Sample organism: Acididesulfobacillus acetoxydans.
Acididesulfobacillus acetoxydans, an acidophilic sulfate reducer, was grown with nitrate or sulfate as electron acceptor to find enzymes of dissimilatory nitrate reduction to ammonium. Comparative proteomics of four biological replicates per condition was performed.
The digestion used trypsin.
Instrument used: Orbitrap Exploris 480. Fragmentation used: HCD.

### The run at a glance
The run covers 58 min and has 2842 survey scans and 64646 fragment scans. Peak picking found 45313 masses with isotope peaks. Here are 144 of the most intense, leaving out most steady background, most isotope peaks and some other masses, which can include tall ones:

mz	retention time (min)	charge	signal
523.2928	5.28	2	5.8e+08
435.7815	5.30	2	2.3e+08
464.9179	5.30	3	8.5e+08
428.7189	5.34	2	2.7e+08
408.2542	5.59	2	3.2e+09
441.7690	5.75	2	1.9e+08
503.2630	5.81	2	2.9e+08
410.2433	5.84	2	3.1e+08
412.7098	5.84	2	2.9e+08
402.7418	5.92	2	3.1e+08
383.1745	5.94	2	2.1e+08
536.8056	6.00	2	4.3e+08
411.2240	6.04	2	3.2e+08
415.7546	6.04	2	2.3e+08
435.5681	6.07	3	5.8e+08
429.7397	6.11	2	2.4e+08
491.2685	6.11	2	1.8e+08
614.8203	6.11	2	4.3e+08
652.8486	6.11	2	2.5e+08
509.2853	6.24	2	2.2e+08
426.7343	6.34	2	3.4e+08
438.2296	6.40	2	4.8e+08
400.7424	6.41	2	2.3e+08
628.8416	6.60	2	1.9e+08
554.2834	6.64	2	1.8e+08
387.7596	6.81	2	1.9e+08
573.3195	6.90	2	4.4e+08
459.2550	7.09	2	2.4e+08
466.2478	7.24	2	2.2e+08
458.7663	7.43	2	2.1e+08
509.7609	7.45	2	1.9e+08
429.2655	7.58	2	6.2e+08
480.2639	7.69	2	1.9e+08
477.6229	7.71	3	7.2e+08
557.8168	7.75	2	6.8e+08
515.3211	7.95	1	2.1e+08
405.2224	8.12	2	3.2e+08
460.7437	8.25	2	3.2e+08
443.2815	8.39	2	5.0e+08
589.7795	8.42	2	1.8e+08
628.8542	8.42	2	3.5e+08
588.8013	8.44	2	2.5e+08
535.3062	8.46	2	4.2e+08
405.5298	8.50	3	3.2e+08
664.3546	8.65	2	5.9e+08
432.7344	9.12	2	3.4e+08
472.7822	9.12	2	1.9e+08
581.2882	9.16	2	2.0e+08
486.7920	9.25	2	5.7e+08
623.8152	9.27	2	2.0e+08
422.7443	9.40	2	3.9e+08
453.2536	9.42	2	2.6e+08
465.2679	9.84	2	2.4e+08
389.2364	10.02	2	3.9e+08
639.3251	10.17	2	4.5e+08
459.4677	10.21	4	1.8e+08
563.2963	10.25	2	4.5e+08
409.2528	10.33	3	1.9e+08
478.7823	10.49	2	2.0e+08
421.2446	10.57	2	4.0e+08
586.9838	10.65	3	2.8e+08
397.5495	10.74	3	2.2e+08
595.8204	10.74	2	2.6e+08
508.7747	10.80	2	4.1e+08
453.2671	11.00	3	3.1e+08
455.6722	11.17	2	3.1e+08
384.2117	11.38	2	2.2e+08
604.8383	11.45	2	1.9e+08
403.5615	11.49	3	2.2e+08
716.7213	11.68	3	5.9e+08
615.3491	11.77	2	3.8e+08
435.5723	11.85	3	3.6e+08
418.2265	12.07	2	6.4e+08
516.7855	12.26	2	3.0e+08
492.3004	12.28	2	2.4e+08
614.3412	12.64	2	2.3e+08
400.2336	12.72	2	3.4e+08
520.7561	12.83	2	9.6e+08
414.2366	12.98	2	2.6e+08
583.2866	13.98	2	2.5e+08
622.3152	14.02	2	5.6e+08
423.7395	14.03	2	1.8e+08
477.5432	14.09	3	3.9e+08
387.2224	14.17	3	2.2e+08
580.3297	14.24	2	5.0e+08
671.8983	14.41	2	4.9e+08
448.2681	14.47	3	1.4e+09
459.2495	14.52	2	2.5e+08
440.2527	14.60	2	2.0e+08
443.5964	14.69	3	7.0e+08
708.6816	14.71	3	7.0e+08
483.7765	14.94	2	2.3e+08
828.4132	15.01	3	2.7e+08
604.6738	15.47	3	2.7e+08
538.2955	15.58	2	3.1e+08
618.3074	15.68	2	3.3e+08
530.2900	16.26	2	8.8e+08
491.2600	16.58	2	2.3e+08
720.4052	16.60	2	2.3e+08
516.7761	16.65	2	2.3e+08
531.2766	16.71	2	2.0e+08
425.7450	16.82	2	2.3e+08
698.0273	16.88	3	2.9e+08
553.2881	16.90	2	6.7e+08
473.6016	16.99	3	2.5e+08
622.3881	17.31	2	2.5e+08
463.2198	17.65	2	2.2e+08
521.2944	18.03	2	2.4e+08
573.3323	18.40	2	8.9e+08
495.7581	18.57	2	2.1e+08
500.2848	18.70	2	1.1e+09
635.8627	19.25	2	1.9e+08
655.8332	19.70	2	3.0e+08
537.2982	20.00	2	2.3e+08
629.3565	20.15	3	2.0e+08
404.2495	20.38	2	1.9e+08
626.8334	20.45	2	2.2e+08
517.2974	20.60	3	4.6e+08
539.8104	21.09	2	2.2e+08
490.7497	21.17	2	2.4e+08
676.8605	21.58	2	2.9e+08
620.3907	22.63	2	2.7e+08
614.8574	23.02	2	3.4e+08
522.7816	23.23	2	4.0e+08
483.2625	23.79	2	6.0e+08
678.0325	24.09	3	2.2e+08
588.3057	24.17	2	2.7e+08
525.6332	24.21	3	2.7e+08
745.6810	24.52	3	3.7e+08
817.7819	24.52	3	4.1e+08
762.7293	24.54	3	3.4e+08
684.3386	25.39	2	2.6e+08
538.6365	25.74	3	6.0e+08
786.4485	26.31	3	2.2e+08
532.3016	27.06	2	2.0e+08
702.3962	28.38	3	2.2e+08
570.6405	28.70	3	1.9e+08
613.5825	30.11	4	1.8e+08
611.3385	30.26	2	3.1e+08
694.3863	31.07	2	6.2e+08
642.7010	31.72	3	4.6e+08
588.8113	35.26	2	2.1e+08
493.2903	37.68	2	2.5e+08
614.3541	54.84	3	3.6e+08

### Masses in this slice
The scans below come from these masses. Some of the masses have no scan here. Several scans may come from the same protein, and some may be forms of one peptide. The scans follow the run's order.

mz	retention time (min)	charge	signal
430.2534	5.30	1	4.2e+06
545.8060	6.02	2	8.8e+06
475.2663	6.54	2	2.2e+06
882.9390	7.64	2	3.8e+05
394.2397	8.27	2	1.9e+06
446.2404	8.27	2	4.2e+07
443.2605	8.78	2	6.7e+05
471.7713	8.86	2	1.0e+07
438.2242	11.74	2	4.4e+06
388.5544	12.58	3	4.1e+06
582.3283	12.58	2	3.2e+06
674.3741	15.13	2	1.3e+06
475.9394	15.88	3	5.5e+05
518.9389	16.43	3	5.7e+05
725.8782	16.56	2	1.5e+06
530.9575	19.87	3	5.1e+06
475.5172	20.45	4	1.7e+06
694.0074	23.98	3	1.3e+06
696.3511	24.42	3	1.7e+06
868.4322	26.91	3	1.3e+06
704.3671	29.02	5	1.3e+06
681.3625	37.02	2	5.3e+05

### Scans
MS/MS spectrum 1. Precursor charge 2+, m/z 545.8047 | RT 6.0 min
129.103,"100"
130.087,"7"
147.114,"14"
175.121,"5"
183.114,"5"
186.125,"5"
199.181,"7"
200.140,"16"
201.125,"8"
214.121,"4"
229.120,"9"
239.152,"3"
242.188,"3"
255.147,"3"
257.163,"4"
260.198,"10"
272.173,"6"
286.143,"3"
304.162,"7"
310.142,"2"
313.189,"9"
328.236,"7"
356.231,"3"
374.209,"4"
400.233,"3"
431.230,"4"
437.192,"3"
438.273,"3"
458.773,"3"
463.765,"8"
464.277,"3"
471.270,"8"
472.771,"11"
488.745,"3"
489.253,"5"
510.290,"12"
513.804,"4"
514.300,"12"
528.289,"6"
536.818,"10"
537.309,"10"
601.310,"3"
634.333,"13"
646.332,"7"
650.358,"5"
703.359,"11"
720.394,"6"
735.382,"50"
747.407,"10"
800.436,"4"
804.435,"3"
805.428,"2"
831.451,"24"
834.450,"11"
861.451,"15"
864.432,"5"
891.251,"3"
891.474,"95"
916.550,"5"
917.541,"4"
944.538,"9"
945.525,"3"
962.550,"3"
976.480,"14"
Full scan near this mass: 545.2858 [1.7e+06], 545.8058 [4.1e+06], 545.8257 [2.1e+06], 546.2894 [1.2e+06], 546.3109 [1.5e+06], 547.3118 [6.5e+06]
Interpretation: AKGVTYAQPR, 0.99
Protein: Glutamate mutase epsilon subunit (glmE, A0A8S0VVH7)
Annotated peaks:
y1: 175.12
b2-17: 183.11
b2: 200.14
b3-18: 239.15
y2-17: 255.15
b3: 257.16
y2: 272.17
a4: 328.24
b4: 356.23
y3: 400.23
y4: 471.27
y9^2: 510.29
y5: 634.33
y6: 735.38
y7: 834.45
y8: 891.47
Likely co-fragmented peptide: IDGGPPDYKK (2+), giving y1 147.11, b2 229.12, b3 286.14, y3 438.27, y5 650.36, y6 747.41, y7 804.44, y8 861.45, y9 976.48

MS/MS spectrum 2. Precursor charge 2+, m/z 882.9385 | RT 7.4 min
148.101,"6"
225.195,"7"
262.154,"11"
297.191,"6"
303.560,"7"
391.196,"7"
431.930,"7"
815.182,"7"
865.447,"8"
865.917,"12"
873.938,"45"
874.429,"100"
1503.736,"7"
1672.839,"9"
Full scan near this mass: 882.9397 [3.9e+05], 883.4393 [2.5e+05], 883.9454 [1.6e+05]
Interpretation: QNRYKEAQGGIEESR, 0.60 or anything else, 0.40
Protein: Glutamate mutase epsilon subunit (glmE, A0A8S0VVH7), if the peptide is right
Annotated peaks:
y2: 262.15
y3: 391.20
parent-18^2: 873.94
parent-17^2: 874.43
b13: 1503.74

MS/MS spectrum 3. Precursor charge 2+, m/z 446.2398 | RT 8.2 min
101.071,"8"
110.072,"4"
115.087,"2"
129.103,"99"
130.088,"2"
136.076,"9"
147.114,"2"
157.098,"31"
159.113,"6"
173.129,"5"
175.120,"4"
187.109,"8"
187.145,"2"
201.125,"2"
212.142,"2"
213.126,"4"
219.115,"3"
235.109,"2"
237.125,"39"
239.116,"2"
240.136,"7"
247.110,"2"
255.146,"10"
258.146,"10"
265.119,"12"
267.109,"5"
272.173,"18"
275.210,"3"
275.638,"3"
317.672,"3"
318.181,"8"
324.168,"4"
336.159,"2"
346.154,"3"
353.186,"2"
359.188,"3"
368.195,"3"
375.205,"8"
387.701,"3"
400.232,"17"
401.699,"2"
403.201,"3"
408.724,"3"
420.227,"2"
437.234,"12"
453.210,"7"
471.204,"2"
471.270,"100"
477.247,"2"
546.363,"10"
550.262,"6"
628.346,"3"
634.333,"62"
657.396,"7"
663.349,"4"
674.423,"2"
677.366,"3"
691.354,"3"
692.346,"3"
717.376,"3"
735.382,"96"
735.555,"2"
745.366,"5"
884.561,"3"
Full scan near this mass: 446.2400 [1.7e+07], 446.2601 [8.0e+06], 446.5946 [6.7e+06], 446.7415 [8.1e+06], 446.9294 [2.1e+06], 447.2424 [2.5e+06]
Against scan 1, this peptide measures about 199.13 Da lighter. The peaks in common include that scan's y1, y2, y3, y4, y5 and y6. Moved by the same mass: that scan's b4 to 157.10 (b2 here).
Interpretation: GVTYAQPR, 0.99
Protein: Glutamate mutase epsilon subunit (glmE, A0A8S0VVH7)
Annotated peaks:
immonium Q: 101.07
a2: 129.10
immonium Y: 136.08
b2: 157.10
int VT-28: 173.13
y1: 175.12
int VT: 201.13
int YA: 235.11
int TY-28: 237.13
b3-18: 240.14
int TY-18: 247.11
y2-17: 255.15
b3: 258.15
int TY: 265.12
y2: 272.17
y5^2: 317.67
int TYA: 336.16
y6-18^2: 359.19
y6^2: 368.20
y3: 400.23
b4-18: 403.20
y7-18^2: 408.72
parent-18^2: 437.23
y4: 471.27
y5: 634.33
y6-18: 717.38
y6: 735.38

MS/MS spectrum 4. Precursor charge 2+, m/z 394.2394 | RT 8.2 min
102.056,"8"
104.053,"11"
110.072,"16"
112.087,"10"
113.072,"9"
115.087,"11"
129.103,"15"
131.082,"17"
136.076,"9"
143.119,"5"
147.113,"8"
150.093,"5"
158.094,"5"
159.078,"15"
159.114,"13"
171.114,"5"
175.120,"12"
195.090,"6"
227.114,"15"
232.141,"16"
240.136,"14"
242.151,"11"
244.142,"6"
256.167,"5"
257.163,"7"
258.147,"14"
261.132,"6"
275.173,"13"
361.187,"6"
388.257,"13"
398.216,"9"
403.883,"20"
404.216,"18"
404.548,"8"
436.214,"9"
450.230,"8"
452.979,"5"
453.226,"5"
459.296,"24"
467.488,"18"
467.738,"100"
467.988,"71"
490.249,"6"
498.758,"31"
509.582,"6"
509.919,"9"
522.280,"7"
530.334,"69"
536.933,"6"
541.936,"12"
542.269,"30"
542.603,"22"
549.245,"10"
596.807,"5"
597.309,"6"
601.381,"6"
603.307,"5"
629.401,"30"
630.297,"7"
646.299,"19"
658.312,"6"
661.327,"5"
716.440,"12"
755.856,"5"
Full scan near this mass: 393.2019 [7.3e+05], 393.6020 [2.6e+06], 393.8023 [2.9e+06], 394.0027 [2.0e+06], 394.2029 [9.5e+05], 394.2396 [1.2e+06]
Interpretation: ASVAALQK, 0.99
Protein: Uncharacterized protein (DEACI_1577, A0A8S0WN10)
Annotated peaks:
y1-18: 129.10
a2: 131.08
y1: 147.11
b2: 159.08
b3-18: 240.14
int VAA: 242.15
int AAL: 256.17
y2-18: 257.16
b3: 258.15
y2: 275.17
y3: 388.26
y4: 459.30
y5: 530.33
y6: 629.40
y7: 716.44

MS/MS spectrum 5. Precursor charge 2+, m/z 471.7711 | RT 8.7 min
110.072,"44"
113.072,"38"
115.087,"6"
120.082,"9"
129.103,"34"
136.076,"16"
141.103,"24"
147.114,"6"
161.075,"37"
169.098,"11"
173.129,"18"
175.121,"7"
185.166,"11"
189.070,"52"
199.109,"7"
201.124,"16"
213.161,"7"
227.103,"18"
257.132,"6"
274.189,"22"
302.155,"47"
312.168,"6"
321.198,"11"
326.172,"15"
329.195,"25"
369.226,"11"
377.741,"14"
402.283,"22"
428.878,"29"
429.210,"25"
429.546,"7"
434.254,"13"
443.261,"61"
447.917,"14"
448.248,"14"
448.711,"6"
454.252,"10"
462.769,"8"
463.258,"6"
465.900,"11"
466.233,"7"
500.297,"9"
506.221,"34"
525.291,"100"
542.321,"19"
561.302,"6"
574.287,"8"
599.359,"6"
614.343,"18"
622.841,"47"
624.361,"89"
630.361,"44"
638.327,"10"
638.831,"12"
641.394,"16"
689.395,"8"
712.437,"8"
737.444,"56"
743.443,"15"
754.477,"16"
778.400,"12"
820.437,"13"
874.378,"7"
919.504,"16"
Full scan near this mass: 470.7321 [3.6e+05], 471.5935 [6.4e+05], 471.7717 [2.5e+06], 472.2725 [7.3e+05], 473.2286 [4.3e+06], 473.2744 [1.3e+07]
Interpretation: GMLVGRPRG, 0.99
Protein: Glutamate mutase epsilon subunit (glmE, A0A8S0VVH7)
Annotated peaks:
a2: 161.08
int LV-28: 185.17
b2: 189.07
int LV: 213.16
b3: 302.16
y3-17: 312.17
y6^2: 321.20
y3: 329.20
y7-17^2: 369.23
y7^2: 377.74
b8^2: 434.25
y8^2: 443.26
parent-18^2: 462.77
parent-17^2: 463.26
y5-17: 525.29
y5: 542.32
b6: 614.34
y6-17: 624.36
y6: 641.39
y7-17: 737.44
y7: 754.48
Likely co-fragmented peptide: APPEVVMKEREK (3+), giving y1 147.11, b2 169.10, y4 561.30, y5 689.40, y6 820.44, y7 919.50

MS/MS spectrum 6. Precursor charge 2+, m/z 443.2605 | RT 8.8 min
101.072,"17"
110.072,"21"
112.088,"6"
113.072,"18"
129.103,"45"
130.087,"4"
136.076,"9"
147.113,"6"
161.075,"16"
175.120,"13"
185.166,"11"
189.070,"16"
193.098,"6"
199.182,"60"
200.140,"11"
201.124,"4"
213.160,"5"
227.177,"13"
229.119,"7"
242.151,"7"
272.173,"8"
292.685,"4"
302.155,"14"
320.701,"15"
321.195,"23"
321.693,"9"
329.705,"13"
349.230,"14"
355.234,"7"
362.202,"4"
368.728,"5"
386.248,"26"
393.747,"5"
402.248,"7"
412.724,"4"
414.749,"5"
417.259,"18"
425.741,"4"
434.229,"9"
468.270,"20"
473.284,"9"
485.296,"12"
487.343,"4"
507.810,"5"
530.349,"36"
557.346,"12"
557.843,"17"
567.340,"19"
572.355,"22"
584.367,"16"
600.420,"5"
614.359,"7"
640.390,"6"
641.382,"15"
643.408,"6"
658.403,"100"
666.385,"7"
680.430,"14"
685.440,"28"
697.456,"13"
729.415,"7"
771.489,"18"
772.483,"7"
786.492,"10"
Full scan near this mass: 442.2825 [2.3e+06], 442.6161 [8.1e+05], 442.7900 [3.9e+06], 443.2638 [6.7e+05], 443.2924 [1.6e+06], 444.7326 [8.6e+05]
Relative to scan 5, this peptide measures about 57.02 Da lighter. The peaks in common include that scan's b2 and b3. Shifted by that mass, divided by the ion's charge: that scan's y3 to 272.17 (y2 here), y5 to 485.30 (y4 here), y6 to 584.37 (y5 here), y6^2 to 292.69 (y5^2 here), y7 to 697.46 (y6 here).
Interpretation: GMLVGRPR, 0.99
Protein: Glutamate mutase epsilon subunit (glmE, A0A8S0VVH7)
Annotated peaks:
immonium R-17: 112.09
a2: 161.08
y1: 175.12
b2: 189.07
y2: 272.17
y5^2: 292.69
b3: 302.16
y6^2: 349.23
y7^2: 414.75
y4-17: 468.27
y4: 485.30
y5-17: 567.34
y5: 584.37
y6-17: 680.43
y6: 697.46

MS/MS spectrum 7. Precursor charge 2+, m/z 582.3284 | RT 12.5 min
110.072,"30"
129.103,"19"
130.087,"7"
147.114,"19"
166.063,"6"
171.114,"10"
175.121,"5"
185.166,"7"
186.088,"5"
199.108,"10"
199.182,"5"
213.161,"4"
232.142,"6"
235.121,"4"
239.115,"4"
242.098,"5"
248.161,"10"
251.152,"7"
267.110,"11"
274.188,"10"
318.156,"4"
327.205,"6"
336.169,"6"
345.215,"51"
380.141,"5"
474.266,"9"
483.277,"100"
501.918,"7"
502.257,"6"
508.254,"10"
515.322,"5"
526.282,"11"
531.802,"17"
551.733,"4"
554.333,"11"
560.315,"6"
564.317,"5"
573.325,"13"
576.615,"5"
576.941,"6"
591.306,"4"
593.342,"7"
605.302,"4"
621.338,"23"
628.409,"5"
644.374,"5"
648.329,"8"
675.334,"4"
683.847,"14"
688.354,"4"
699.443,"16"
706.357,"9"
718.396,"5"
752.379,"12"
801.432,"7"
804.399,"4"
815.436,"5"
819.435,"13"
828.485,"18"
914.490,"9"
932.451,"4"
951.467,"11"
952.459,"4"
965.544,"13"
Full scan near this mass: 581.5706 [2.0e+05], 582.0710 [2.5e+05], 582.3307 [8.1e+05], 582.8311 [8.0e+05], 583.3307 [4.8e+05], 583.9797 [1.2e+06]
Interpretation: TPHEALGIPTK, 0.99
Protein: Glutamate mutase epsilon subunit (glmE, A0A8S0VVH7)
Annotated peaks:
immonium H: 110.07
y1-18: 129.10
y1-17: 130.09
y1: 147.11
a2: 171.11
b2: 199.11
int PH: 235.12
int HE-28: 239.12
y2: 248.16
int HE: 267.11
b3-18: 318.16
y3-18: 327.21
b3: 336.17
y3: 345.22
y9-18^2: 474.27
y9^2: 483.28
y5: 515.32
y10^2: 531.80
parent-18^2: 573.33
y6: 628.41
y7: 699.44
b7: 706.36
b8-18: 801.43
b8: 819.44
y8: 828.49
y9: 965.54

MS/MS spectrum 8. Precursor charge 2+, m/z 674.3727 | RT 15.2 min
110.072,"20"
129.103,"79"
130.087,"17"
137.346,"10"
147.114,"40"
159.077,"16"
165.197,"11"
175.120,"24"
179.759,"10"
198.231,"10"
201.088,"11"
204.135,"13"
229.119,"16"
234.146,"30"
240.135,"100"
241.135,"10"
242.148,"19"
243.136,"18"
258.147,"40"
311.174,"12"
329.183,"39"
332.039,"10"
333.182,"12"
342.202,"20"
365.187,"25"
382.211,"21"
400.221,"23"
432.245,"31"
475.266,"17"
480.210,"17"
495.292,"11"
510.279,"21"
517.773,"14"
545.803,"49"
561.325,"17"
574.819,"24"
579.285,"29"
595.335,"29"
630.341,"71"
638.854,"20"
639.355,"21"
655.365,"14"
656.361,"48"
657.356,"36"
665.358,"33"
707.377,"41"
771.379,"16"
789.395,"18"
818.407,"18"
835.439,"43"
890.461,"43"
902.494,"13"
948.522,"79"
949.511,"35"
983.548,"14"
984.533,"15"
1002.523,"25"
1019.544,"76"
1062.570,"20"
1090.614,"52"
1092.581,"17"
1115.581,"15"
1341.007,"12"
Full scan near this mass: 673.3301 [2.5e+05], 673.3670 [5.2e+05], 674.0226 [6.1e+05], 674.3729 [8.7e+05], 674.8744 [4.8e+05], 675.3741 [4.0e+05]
Relative to scan 4, this peptide measures about 560.27 Da heavier. Shared peaks include that scan's b2, b3 and y1. Shifted by that mass: scan 4's y2 to 835.44 (y7 here), y3 to 948.52 (y8 here).
Interpretation: ASVAALQKVDMSK, 0.99
Protein: Uncharacterized protein (DEACI_1577, A0A8S0WN10)
Annotated peaks:
y1-18: 129.10
y1-17: 130.09
y1: 147.11
b2: 159.08
y2: 234.15
b3-18: 240.14
b3: 258.15
b4-18: 311.17
b4: 329.18
y3: 365.19
b5-18: 382.21
b5: 400.22
y4: 480.21
b6-18: 495.29
y9^2: 510.28
y10^2: 545.80
y5: 579.29
y11^2: 595.34
y12-17^2: 630.34
y12^2: 638.85
y12^2 isotope: 639.36
parent-18^2: 665.36
y6: 707.38
y7-17: 818.41
y7: 835.44
y8: 948.52
b10: 983.55
y9-17: 1002.52

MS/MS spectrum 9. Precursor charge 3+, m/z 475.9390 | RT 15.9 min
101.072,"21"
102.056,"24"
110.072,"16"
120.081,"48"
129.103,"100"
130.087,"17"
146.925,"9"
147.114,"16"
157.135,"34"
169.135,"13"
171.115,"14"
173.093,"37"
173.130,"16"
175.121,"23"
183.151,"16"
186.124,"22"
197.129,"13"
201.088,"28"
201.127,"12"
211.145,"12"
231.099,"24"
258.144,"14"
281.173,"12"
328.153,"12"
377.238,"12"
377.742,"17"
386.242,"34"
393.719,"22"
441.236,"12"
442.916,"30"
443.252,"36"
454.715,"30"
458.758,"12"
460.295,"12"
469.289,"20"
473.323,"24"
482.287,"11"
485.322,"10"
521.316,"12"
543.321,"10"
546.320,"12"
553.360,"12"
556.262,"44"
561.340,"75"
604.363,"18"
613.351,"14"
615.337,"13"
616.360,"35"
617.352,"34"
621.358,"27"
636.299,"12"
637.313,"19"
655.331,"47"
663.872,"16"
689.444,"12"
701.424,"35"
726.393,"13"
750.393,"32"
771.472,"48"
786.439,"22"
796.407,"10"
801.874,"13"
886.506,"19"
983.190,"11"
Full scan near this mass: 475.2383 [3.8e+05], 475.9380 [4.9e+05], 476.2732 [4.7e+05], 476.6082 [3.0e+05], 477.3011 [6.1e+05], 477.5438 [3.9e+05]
Interpretation: VPTEIDPLTGKQK, 0.99
Protein: Integrase (DEACI_0319, A0A8S0WQ76)
Annotated peaks:
immonium Q: 101.07
immonium E: 102.06
y1-18: 129.10
y1-17: 130.09
y1: 147.11
a2: 169.14
b2: 197.13
y2-17: 258.14
y5^2: 281.17
int PTE: 328.15
y7-18^2: 377.24
y7^2: 386.24
int PTEI: 441.24
y12^3: 442.92
y12^3 isotope: 443.25
y4: 460.30
y5-18: 543.32
int PTEID: 556.26
y5: 561.34
y11^2: 615.34
b6-18: 637.31
b6: 655.33
y12^2: 663.87
y7: 771.47
y8: 886.51

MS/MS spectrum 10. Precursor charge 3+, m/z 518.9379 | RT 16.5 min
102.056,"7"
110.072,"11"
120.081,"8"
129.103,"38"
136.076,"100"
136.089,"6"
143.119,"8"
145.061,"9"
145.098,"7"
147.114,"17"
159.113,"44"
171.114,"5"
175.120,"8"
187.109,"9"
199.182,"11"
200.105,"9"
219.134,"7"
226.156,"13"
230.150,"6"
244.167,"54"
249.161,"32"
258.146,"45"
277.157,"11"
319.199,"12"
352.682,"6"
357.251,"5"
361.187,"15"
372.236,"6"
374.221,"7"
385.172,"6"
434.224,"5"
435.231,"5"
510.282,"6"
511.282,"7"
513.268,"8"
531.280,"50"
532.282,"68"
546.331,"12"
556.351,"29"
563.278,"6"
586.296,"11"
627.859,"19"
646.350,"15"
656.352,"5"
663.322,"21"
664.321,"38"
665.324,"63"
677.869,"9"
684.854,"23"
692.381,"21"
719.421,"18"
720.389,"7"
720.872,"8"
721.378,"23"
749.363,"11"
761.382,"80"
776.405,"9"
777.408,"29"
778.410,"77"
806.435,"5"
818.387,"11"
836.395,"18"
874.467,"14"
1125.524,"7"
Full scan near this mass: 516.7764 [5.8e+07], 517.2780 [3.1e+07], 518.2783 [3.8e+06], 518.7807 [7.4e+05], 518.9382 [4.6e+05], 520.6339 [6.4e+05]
Interpretation: SVDRQYSYGAALPK, 0.99
Protein: Glycosyltransferase RgtA/B/C/D-like domain-containing protein (DEACI_0191, A0A8S0Y1K5)
Annotated peaks:
y1-18: 129.10
immonium Y: 136.08
y1: 147.11
a2: 159.11
b2: 187.11
int GAA: 200.11
y2-18: 226.16
y2: 244.17
y3: 357.25
parent-17^3: 513.27
y6: 556.35
b5: 586.30
y12^2: 684.85
y7: 719.42
b6: 749.36
b7-18: 818.39
b7: 836.40

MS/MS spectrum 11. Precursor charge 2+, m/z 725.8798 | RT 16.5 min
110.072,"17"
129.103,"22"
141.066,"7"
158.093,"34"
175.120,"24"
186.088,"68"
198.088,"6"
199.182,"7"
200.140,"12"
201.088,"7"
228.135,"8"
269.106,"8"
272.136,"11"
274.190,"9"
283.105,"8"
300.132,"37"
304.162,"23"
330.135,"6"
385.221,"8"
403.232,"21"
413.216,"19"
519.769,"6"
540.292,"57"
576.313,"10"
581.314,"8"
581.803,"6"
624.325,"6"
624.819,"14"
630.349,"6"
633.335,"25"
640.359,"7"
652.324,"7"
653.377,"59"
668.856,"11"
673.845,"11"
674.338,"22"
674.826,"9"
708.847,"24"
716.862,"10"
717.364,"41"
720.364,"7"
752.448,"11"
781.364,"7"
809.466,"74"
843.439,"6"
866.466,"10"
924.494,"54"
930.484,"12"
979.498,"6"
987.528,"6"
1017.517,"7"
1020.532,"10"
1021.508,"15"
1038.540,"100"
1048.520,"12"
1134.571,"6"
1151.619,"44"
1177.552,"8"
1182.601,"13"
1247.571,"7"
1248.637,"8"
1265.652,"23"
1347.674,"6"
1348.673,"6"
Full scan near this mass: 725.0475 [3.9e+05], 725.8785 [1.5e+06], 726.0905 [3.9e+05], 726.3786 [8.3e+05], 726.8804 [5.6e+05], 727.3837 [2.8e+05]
Interpretation: NANLNDGVLHVER, 0.99
Protein: Integrase (DEACI_0319, A0A8S0WQ76)
Annotated peaks:
immonium H: 110.07
a2: 158.09
y1: 175.12
b2: 186.09
int NL-28: 200.14
int NL: 228.14
a3: 272.14
b3-17: 283.11
b3: 300.13
y2: 304.16
y3-18: 385.22
y3: 403.23
b4: 413.22
y9^2: 519.77
y4: 540.29
y10^2: 576.31
y11-18^2: 624.33
y11-17^2: 624.82
y11^2: 633.34
y5: 653.38
y12^2: 668.86
parent-17^2: 717.36
y6: 752.45
y7: 809.47
y8: 924.49
y9-18: 1020.53
y9-17: 1021.51
y9: 1038.54
b10: 1048.52
y10: 1151.62
y11-17: 1248.64
y11: 1265.65

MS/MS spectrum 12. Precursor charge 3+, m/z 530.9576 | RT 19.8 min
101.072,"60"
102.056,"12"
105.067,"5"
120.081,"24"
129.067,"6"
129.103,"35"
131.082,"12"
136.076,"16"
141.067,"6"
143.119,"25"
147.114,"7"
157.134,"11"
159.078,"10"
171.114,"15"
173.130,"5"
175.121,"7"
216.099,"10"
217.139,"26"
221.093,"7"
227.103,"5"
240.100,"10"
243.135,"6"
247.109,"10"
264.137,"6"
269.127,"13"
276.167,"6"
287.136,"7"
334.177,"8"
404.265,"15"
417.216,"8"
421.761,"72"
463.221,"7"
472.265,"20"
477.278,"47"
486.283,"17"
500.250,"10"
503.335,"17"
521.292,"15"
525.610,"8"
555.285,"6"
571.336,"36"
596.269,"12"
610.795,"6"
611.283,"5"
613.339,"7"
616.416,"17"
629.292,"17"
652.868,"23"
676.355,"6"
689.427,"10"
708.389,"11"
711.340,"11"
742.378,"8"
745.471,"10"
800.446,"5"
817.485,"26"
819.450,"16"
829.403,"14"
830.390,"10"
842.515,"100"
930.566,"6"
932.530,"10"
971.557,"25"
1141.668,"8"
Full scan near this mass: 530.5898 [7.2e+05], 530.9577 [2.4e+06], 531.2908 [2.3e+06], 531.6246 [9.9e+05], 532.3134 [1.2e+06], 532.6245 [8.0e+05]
Interpretation: ASQYGIEPELVKTR, 0.99
Protein: Uncharacterized protein (DEACI_1577, A0A8S0WN10)
Annotated peaks:
immonium Q: 101.07
immonium E: 102.06
a2: 131.08
immonium Y: 136.08
b2-18: 141.07
int GI-28: 143.12
b2: 159.08
int GI: 171.11
y1: 175.12
int SQ: 216.10
int YG: 221.09
int EP: 227.10
int IE: 243.14
b3-18: 269.13
y2: 276.17
b3: 287.14
int YGI: 334.18
y3: 404.27
y7^2: 421.76
int YGIE: 463.22
y8-18^2: 477.28
y8^2: 486.28
y4: 503.34
y10^2: 571.34
y5: 616.42
y11^2: 652.87
y12-17^2: 708.39
y6: 745.47
y7: 842.52
y8: 971.56
y10: 1141.67
Likely co-fragmented peptide: MIQVQTTLK (2+), giving y1 147.11, b4 472.27, y6 689.43, y7 817.49, y8 930.57

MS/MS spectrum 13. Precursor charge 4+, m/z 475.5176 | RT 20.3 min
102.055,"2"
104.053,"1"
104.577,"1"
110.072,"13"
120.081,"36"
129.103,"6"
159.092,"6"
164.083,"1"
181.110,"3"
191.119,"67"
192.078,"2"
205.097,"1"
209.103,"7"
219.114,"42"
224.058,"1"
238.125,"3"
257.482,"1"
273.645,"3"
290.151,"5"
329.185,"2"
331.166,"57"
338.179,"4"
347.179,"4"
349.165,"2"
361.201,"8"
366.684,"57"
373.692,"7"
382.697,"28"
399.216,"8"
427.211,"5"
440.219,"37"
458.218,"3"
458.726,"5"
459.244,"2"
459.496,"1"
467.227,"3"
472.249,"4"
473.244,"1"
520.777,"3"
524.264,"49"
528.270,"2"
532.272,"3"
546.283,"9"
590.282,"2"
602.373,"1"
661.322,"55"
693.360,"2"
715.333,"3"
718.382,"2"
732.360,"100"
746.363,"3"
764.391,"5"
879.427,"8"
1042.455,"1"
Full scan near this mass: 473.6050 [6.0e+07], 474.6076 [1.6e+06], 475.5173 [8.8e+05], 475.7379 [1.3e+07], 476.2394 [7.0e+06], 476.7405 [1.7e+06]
Interpretation: none found
Some peaks fit a peptide that may have been co-isolated: AFAHYRW (2+), giving y1 205.10, b2 219.11, b3 290.15, y2 361.20, b4 427.21, y3 524.26, y4 661.32, y5 732.36, y6 879.43

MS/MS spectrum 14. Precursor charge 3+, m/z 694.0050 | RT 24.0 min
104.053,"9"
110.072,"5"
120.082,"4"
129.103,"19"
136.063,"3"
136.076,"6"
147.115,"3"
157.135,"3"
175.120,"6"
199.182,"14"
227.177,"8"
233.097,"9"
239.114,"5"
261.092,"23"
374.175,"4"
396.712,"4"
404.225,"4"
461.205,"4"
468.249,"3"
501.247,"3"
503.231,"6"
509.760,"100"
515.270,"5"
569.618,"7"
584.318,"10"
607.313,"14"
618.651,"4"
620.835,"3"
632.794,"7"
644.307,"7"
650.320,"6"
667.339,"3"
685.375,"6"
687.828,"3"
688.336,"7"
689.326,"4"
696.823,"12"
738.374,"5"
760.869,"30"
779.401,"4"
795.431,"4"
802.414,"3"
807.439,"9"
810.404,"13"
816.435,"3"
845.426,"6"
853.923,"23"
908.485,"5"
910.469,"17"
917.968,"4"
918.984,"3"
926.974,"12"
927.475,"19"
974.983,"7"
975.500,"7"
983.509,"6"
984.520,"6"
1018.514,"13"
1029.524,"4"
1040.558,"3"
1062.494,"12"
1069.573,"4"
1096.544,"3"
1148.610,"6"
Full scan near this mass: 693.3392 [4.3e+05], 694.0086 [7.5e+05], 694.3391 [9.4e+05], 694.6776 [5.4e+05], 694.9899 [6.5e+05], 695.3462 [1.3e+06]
Interpretation: MELSVKQMDPEEFGRQR, 0.99
Protein: Glutamate mutase epsilon subunit (glmE, A0A8S0VVH7)
Annotated peaks:
immonium M: 104.05
immonium F: 120.08
y1: 175.12
a2: 233.10
b2: 261.09
b3: 374.18
y6^2: 396.71
b4: 461.21
y8-17^2: 501.25
int KQMD: 503.23
y8^2: 509.76
y14^3: 569.62
y15^3: 607.31
y10^2: 632.79
y11-18^2: 687.83
parent-17^3: 688.34
y11^2: 696.82
y12^2: 760.87
y13^2: 810.40
b7: 816.44
y14^2: 853.92
y15^2: 910.47
y16^2: 974.98
y8: 1018.51
b9: 1062.49
Likely co-fragmented peptide: ILYTLHELGMTPNKAYSK (3+), giving y1 147.12, b2 227.18, y4 468.25, y7 807.44, y8 908.49, y10 1096.54

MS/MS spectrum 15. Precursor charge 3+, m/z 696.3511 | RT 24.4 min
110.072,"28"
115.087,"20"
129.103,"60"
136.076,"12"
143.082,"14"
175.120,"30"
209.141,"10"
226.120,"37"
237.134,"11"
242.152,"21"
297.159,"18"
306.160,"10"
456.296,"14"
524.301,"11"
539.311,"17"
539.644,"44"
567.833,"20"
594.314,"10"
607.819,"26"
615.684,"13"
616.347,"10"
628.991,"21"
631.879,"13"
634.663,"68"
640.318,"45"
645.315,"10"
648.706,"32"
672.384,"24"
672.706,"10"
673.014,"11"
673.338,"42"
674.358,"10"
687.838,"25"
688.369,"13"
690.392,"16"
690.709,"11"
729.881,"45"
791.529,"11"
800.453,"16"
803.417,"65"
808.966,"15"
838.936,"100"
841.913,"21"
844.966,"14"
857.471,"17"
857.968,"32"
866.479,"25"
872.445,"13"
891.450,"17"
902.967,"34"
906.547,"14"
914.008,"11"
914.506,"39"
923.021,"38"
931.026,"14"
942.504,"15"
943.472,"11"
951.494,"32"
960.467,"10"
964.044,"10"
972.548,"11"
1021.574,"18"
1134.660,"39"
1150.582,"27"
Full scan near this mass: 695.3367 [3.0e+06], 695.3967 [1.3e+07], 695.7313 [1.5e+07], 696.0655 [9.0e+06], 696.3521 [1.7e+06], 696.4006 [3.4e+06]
Interpretation: APHVDIWTGTHNLHDFAR, 0.90
Protein: tRNA-2-methylthio-N(6)-dimethylallyladenosine synthase (miaB, A0A8S0X5U3)
Annotated peaks:
immonium H: 110.07
y1: 175.12
b3: 306.16
y16^3: 640.32
y5: 645.32
y14^2: 841.91
y7: 872.45
y15^2: 891.45

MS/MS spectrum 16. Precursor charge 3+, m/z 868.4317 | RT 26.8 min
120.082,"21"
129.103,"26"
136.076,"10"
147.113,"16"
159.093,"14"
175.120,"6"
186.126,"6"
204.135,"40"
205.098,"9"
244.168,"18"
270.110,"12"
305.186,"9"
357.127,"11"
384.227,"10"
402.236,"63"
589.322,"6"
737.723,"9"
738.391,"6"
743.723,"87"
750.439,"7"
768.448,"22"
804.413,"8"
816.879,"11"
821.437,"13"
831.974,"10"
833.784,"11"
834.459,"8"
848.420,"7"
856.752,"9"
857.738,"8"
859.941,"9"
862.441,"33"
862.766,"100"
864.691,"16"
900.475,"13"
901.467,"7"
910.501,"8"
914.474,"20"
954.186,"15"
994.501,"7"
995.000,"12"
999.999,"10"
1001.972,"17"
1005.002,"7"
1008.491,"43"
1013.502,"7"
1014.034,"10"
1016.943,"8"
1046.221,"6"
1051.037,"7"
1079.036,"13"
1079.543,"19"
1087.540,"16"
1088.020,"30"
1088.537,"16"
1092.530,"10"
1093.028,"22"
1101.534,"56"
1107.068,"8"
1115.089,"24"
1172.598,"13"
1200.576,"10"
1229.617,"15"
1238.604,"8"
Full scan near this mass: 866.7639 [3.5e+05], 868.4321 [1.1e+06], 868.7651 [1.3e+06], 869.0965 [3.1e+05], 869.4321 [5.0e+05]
Interpretation: QMDPEEFGRQRQEVLTAWPTGK, 0.90
Protein: Glutamate mutase epsilon subunit (glmE, A0A8S0VVH7)
Annotated peaks:
immonium F: 120.08
y1-18: 129.10
y1: 147.11
immonium W: 159.09
y2-18: 186.13
y2: 204.14
int FG: 205.10
y3: 305.19
b3-18: 357.13
y4-18: 384.23
y4: 402.24
y19^3: 743.72
parent-18^3: 862.44
parent-17^3: 862.77
b17^2: 1008.49
b18-18^2: 1092.53
b18-17^2: 1093.03
b18^2: 1101.53
y19^2: 1115.09
y20^2: 1172.60
b20^2: 1200.58
y21-17^2: 1229.62

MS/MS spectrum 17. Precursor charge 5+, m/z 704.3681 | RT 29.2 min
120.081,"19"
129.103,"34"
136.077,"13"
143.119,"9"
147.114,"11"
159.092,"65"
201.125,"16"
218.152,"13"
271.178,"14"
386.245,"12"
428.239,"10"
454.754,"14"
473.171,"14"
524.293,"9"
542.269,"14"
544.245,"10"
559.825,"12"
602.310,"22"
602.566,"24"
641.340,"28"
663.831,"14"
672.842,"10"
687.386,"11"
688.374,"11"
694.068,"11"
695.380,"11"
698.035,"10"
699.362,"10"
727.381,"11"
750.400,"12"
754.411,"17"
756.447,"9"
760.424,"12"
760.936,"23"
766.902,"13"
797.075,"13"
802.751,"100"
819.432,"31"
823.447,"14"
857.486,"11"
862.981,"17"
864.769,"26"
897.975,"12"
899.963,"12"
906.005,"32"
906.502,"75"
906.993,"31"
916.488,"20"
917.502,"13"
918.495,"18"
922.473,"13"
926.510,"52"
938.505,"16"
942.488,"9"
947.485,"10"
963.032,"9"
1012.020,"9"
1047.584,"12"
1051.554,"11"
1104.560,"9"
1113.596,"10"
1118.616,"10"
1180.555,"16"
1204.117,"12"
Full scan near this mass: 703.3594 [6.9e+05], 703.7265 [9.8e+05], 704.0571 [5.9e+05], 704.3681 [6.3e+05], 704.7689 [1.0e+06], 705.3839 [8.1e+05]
Interpretation: QRQEVLTAWPTGKEVDFDEAVAYQKELPAAK, 0.99
Protein: Glutamate mutase epsilon subunit (glmE, A0A8S0VVH7)
Annotated peaks:
immonium F: 120.08
y1-18: 129.10
immonium Y: 136.08
y1: 147.11
immonium W: 159.09
y2-17: 201.13
y2: 218.15
y3-18: 271.18
y4: 386.25
b7^2: 428.24
b8-18^2: 454.75
y9^2: 524.29
b4: 542.27
y10^2: 559.83
b5: 641.34
b6: 754.41
y7: 756.45
y14^2: 766.90
y22^3: 802.75
y23^3: 864.77
b8: 926.51
y17^2: 947.49
y18^2: 1012.02
y9: 1047.58
y20^2: 1104.56
y10: 1118.62

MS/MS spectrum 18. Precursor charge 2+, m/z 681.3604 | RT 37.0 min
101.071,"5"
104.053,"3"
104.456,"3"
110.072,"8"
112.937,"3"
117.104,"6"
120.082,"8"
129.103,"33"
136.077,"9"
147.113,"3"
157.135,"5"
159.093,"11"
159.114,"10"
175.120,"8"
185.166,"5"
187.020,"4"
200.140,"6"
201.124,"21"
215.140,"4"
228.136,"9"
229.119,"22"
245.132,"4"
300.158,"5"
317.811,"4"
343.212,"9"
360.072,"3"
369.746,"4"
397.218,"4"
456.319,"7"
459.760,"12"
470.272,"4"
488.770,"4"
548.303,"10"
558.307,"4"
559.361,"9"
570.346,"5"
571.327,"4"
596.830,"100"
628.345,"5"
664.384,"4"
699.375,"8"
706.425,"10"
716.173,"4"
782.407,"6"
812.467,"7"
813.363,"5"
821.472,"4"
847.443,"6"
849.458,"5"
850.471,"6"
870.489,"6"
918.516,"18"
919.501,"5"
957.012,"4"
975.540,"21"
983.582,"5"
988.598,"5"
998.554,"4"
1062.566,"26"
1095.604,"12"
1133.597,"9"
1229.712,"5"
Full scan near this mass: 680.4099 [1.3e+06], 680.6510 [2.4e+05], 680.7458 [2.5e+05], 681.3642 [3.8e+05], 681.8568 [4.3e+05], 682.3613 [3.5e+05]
Interpretation: DLASGPDFSALLR, 0.99
Protein: tRNA-2-methylthio-N(6)-dimethylallyladenosine synthase (miaB, A0A8S0X5U3)
Annotated peaks:
immonium F: 120.08
y1: 175.12
a2: 201.12
b2: 229.12
b3: 300.16
y8^2: 459.76
y11-18^2: 558.31
y5: 559.36
y6: 706.43
y8: 918.52
y9: 975.54
y10: 1062.57
y11: 1133.60
Likely co-fragmented peptide: GLPPWIAGLDAPR (2+), giving y3 343.21, y5 571.33, y6 628.35, b6 664.38, y8 812.47, y9 998.55, y10 1095.60

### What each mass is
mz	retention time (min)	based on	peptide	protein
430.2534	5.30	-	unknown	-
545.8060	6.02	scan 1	AKGVTYAQPR	glmE
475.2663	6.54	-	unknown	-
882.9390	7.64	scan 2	QNRYKEAQGGIEESR (uncertain)	glmE, if the peptide is right
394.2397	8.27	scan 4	ASVAALQK	Uncharacterized protein (A0A8S0WN10)
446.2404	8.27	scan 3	GVTYAQPR	glmE
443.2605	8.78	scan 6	GMLVGRPR	glmE
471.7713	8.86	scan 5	GMLVGRPRG	glmE
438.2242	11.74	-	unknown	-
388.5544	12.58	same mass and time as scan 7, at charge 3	TPHEALGIPTK	glmE
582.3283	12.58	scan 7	TPHEALGIPTK	glmE
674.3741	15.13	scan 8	ASVAALQKVDMSK	Uncharacterized protein (A0A8S0WN10)
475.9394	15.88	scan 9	VPTEIDPLTGKQK	Integrase (A0A8S0WQ76)
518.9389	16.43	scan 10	SVDRQYSYGAALPK	Glycosyltransferase RgtA/B/C/D-like domain-containing protein (A0A8S0Y1K5)
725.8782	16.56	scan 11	NANLNDGVLHVER	Integrase (A0A8S0WQ76)
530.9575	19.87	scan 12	ASQYGIEPELVKTR	Uncharacterized protein (A0A8S0WN10)
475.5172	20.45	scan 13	unknown	-
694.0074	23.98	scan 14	MELSVKQMDPEEFGRQR	glmE
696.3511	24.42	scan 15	APHVDIWTGTHNLHDFAR	miaB
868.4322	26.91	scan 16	QMDPEEFGRQRQEVLTAWPTGK	glmE
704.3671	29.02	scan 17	QRQEVLTAWPTGKEVDFDEAVAYQKELPAAK	glmE
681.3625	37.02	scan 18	DLASGPDFSALLR	miaB

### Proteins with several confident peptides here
- Scans 1, 3, 5, 6, 7, 14, 16 and 17: 8 peptides of Glutamate mutase epsilon subunit (glmE, A0A8S0VVH7). These scans cover residues 1-46, 57-66, 327-337 and 476-484 of its 484 residues. Scan 2 may belong here too.
- Scans 4, 8 and 12: 3 peptides of Uncharacterized protein (DEACI_1577, A0A8S0WN10). These scans cover residues 12-25 and 61-73 of its 473 residues.
- Scans 9 and 11: 2 peptides of Integrase (DEACI_0319, A0A8S0WQ76). These scans cover residues 27-39 and 224-236 of its 390 residues.
- Scans 15 and 18: 2 peptides of tRNA-2-methylthio-N(6)-dimethylallyladenosine synthase (miaB, A0A8S0X5U3). These scans cover residues 100-117 and 212-224 of its 441 residues.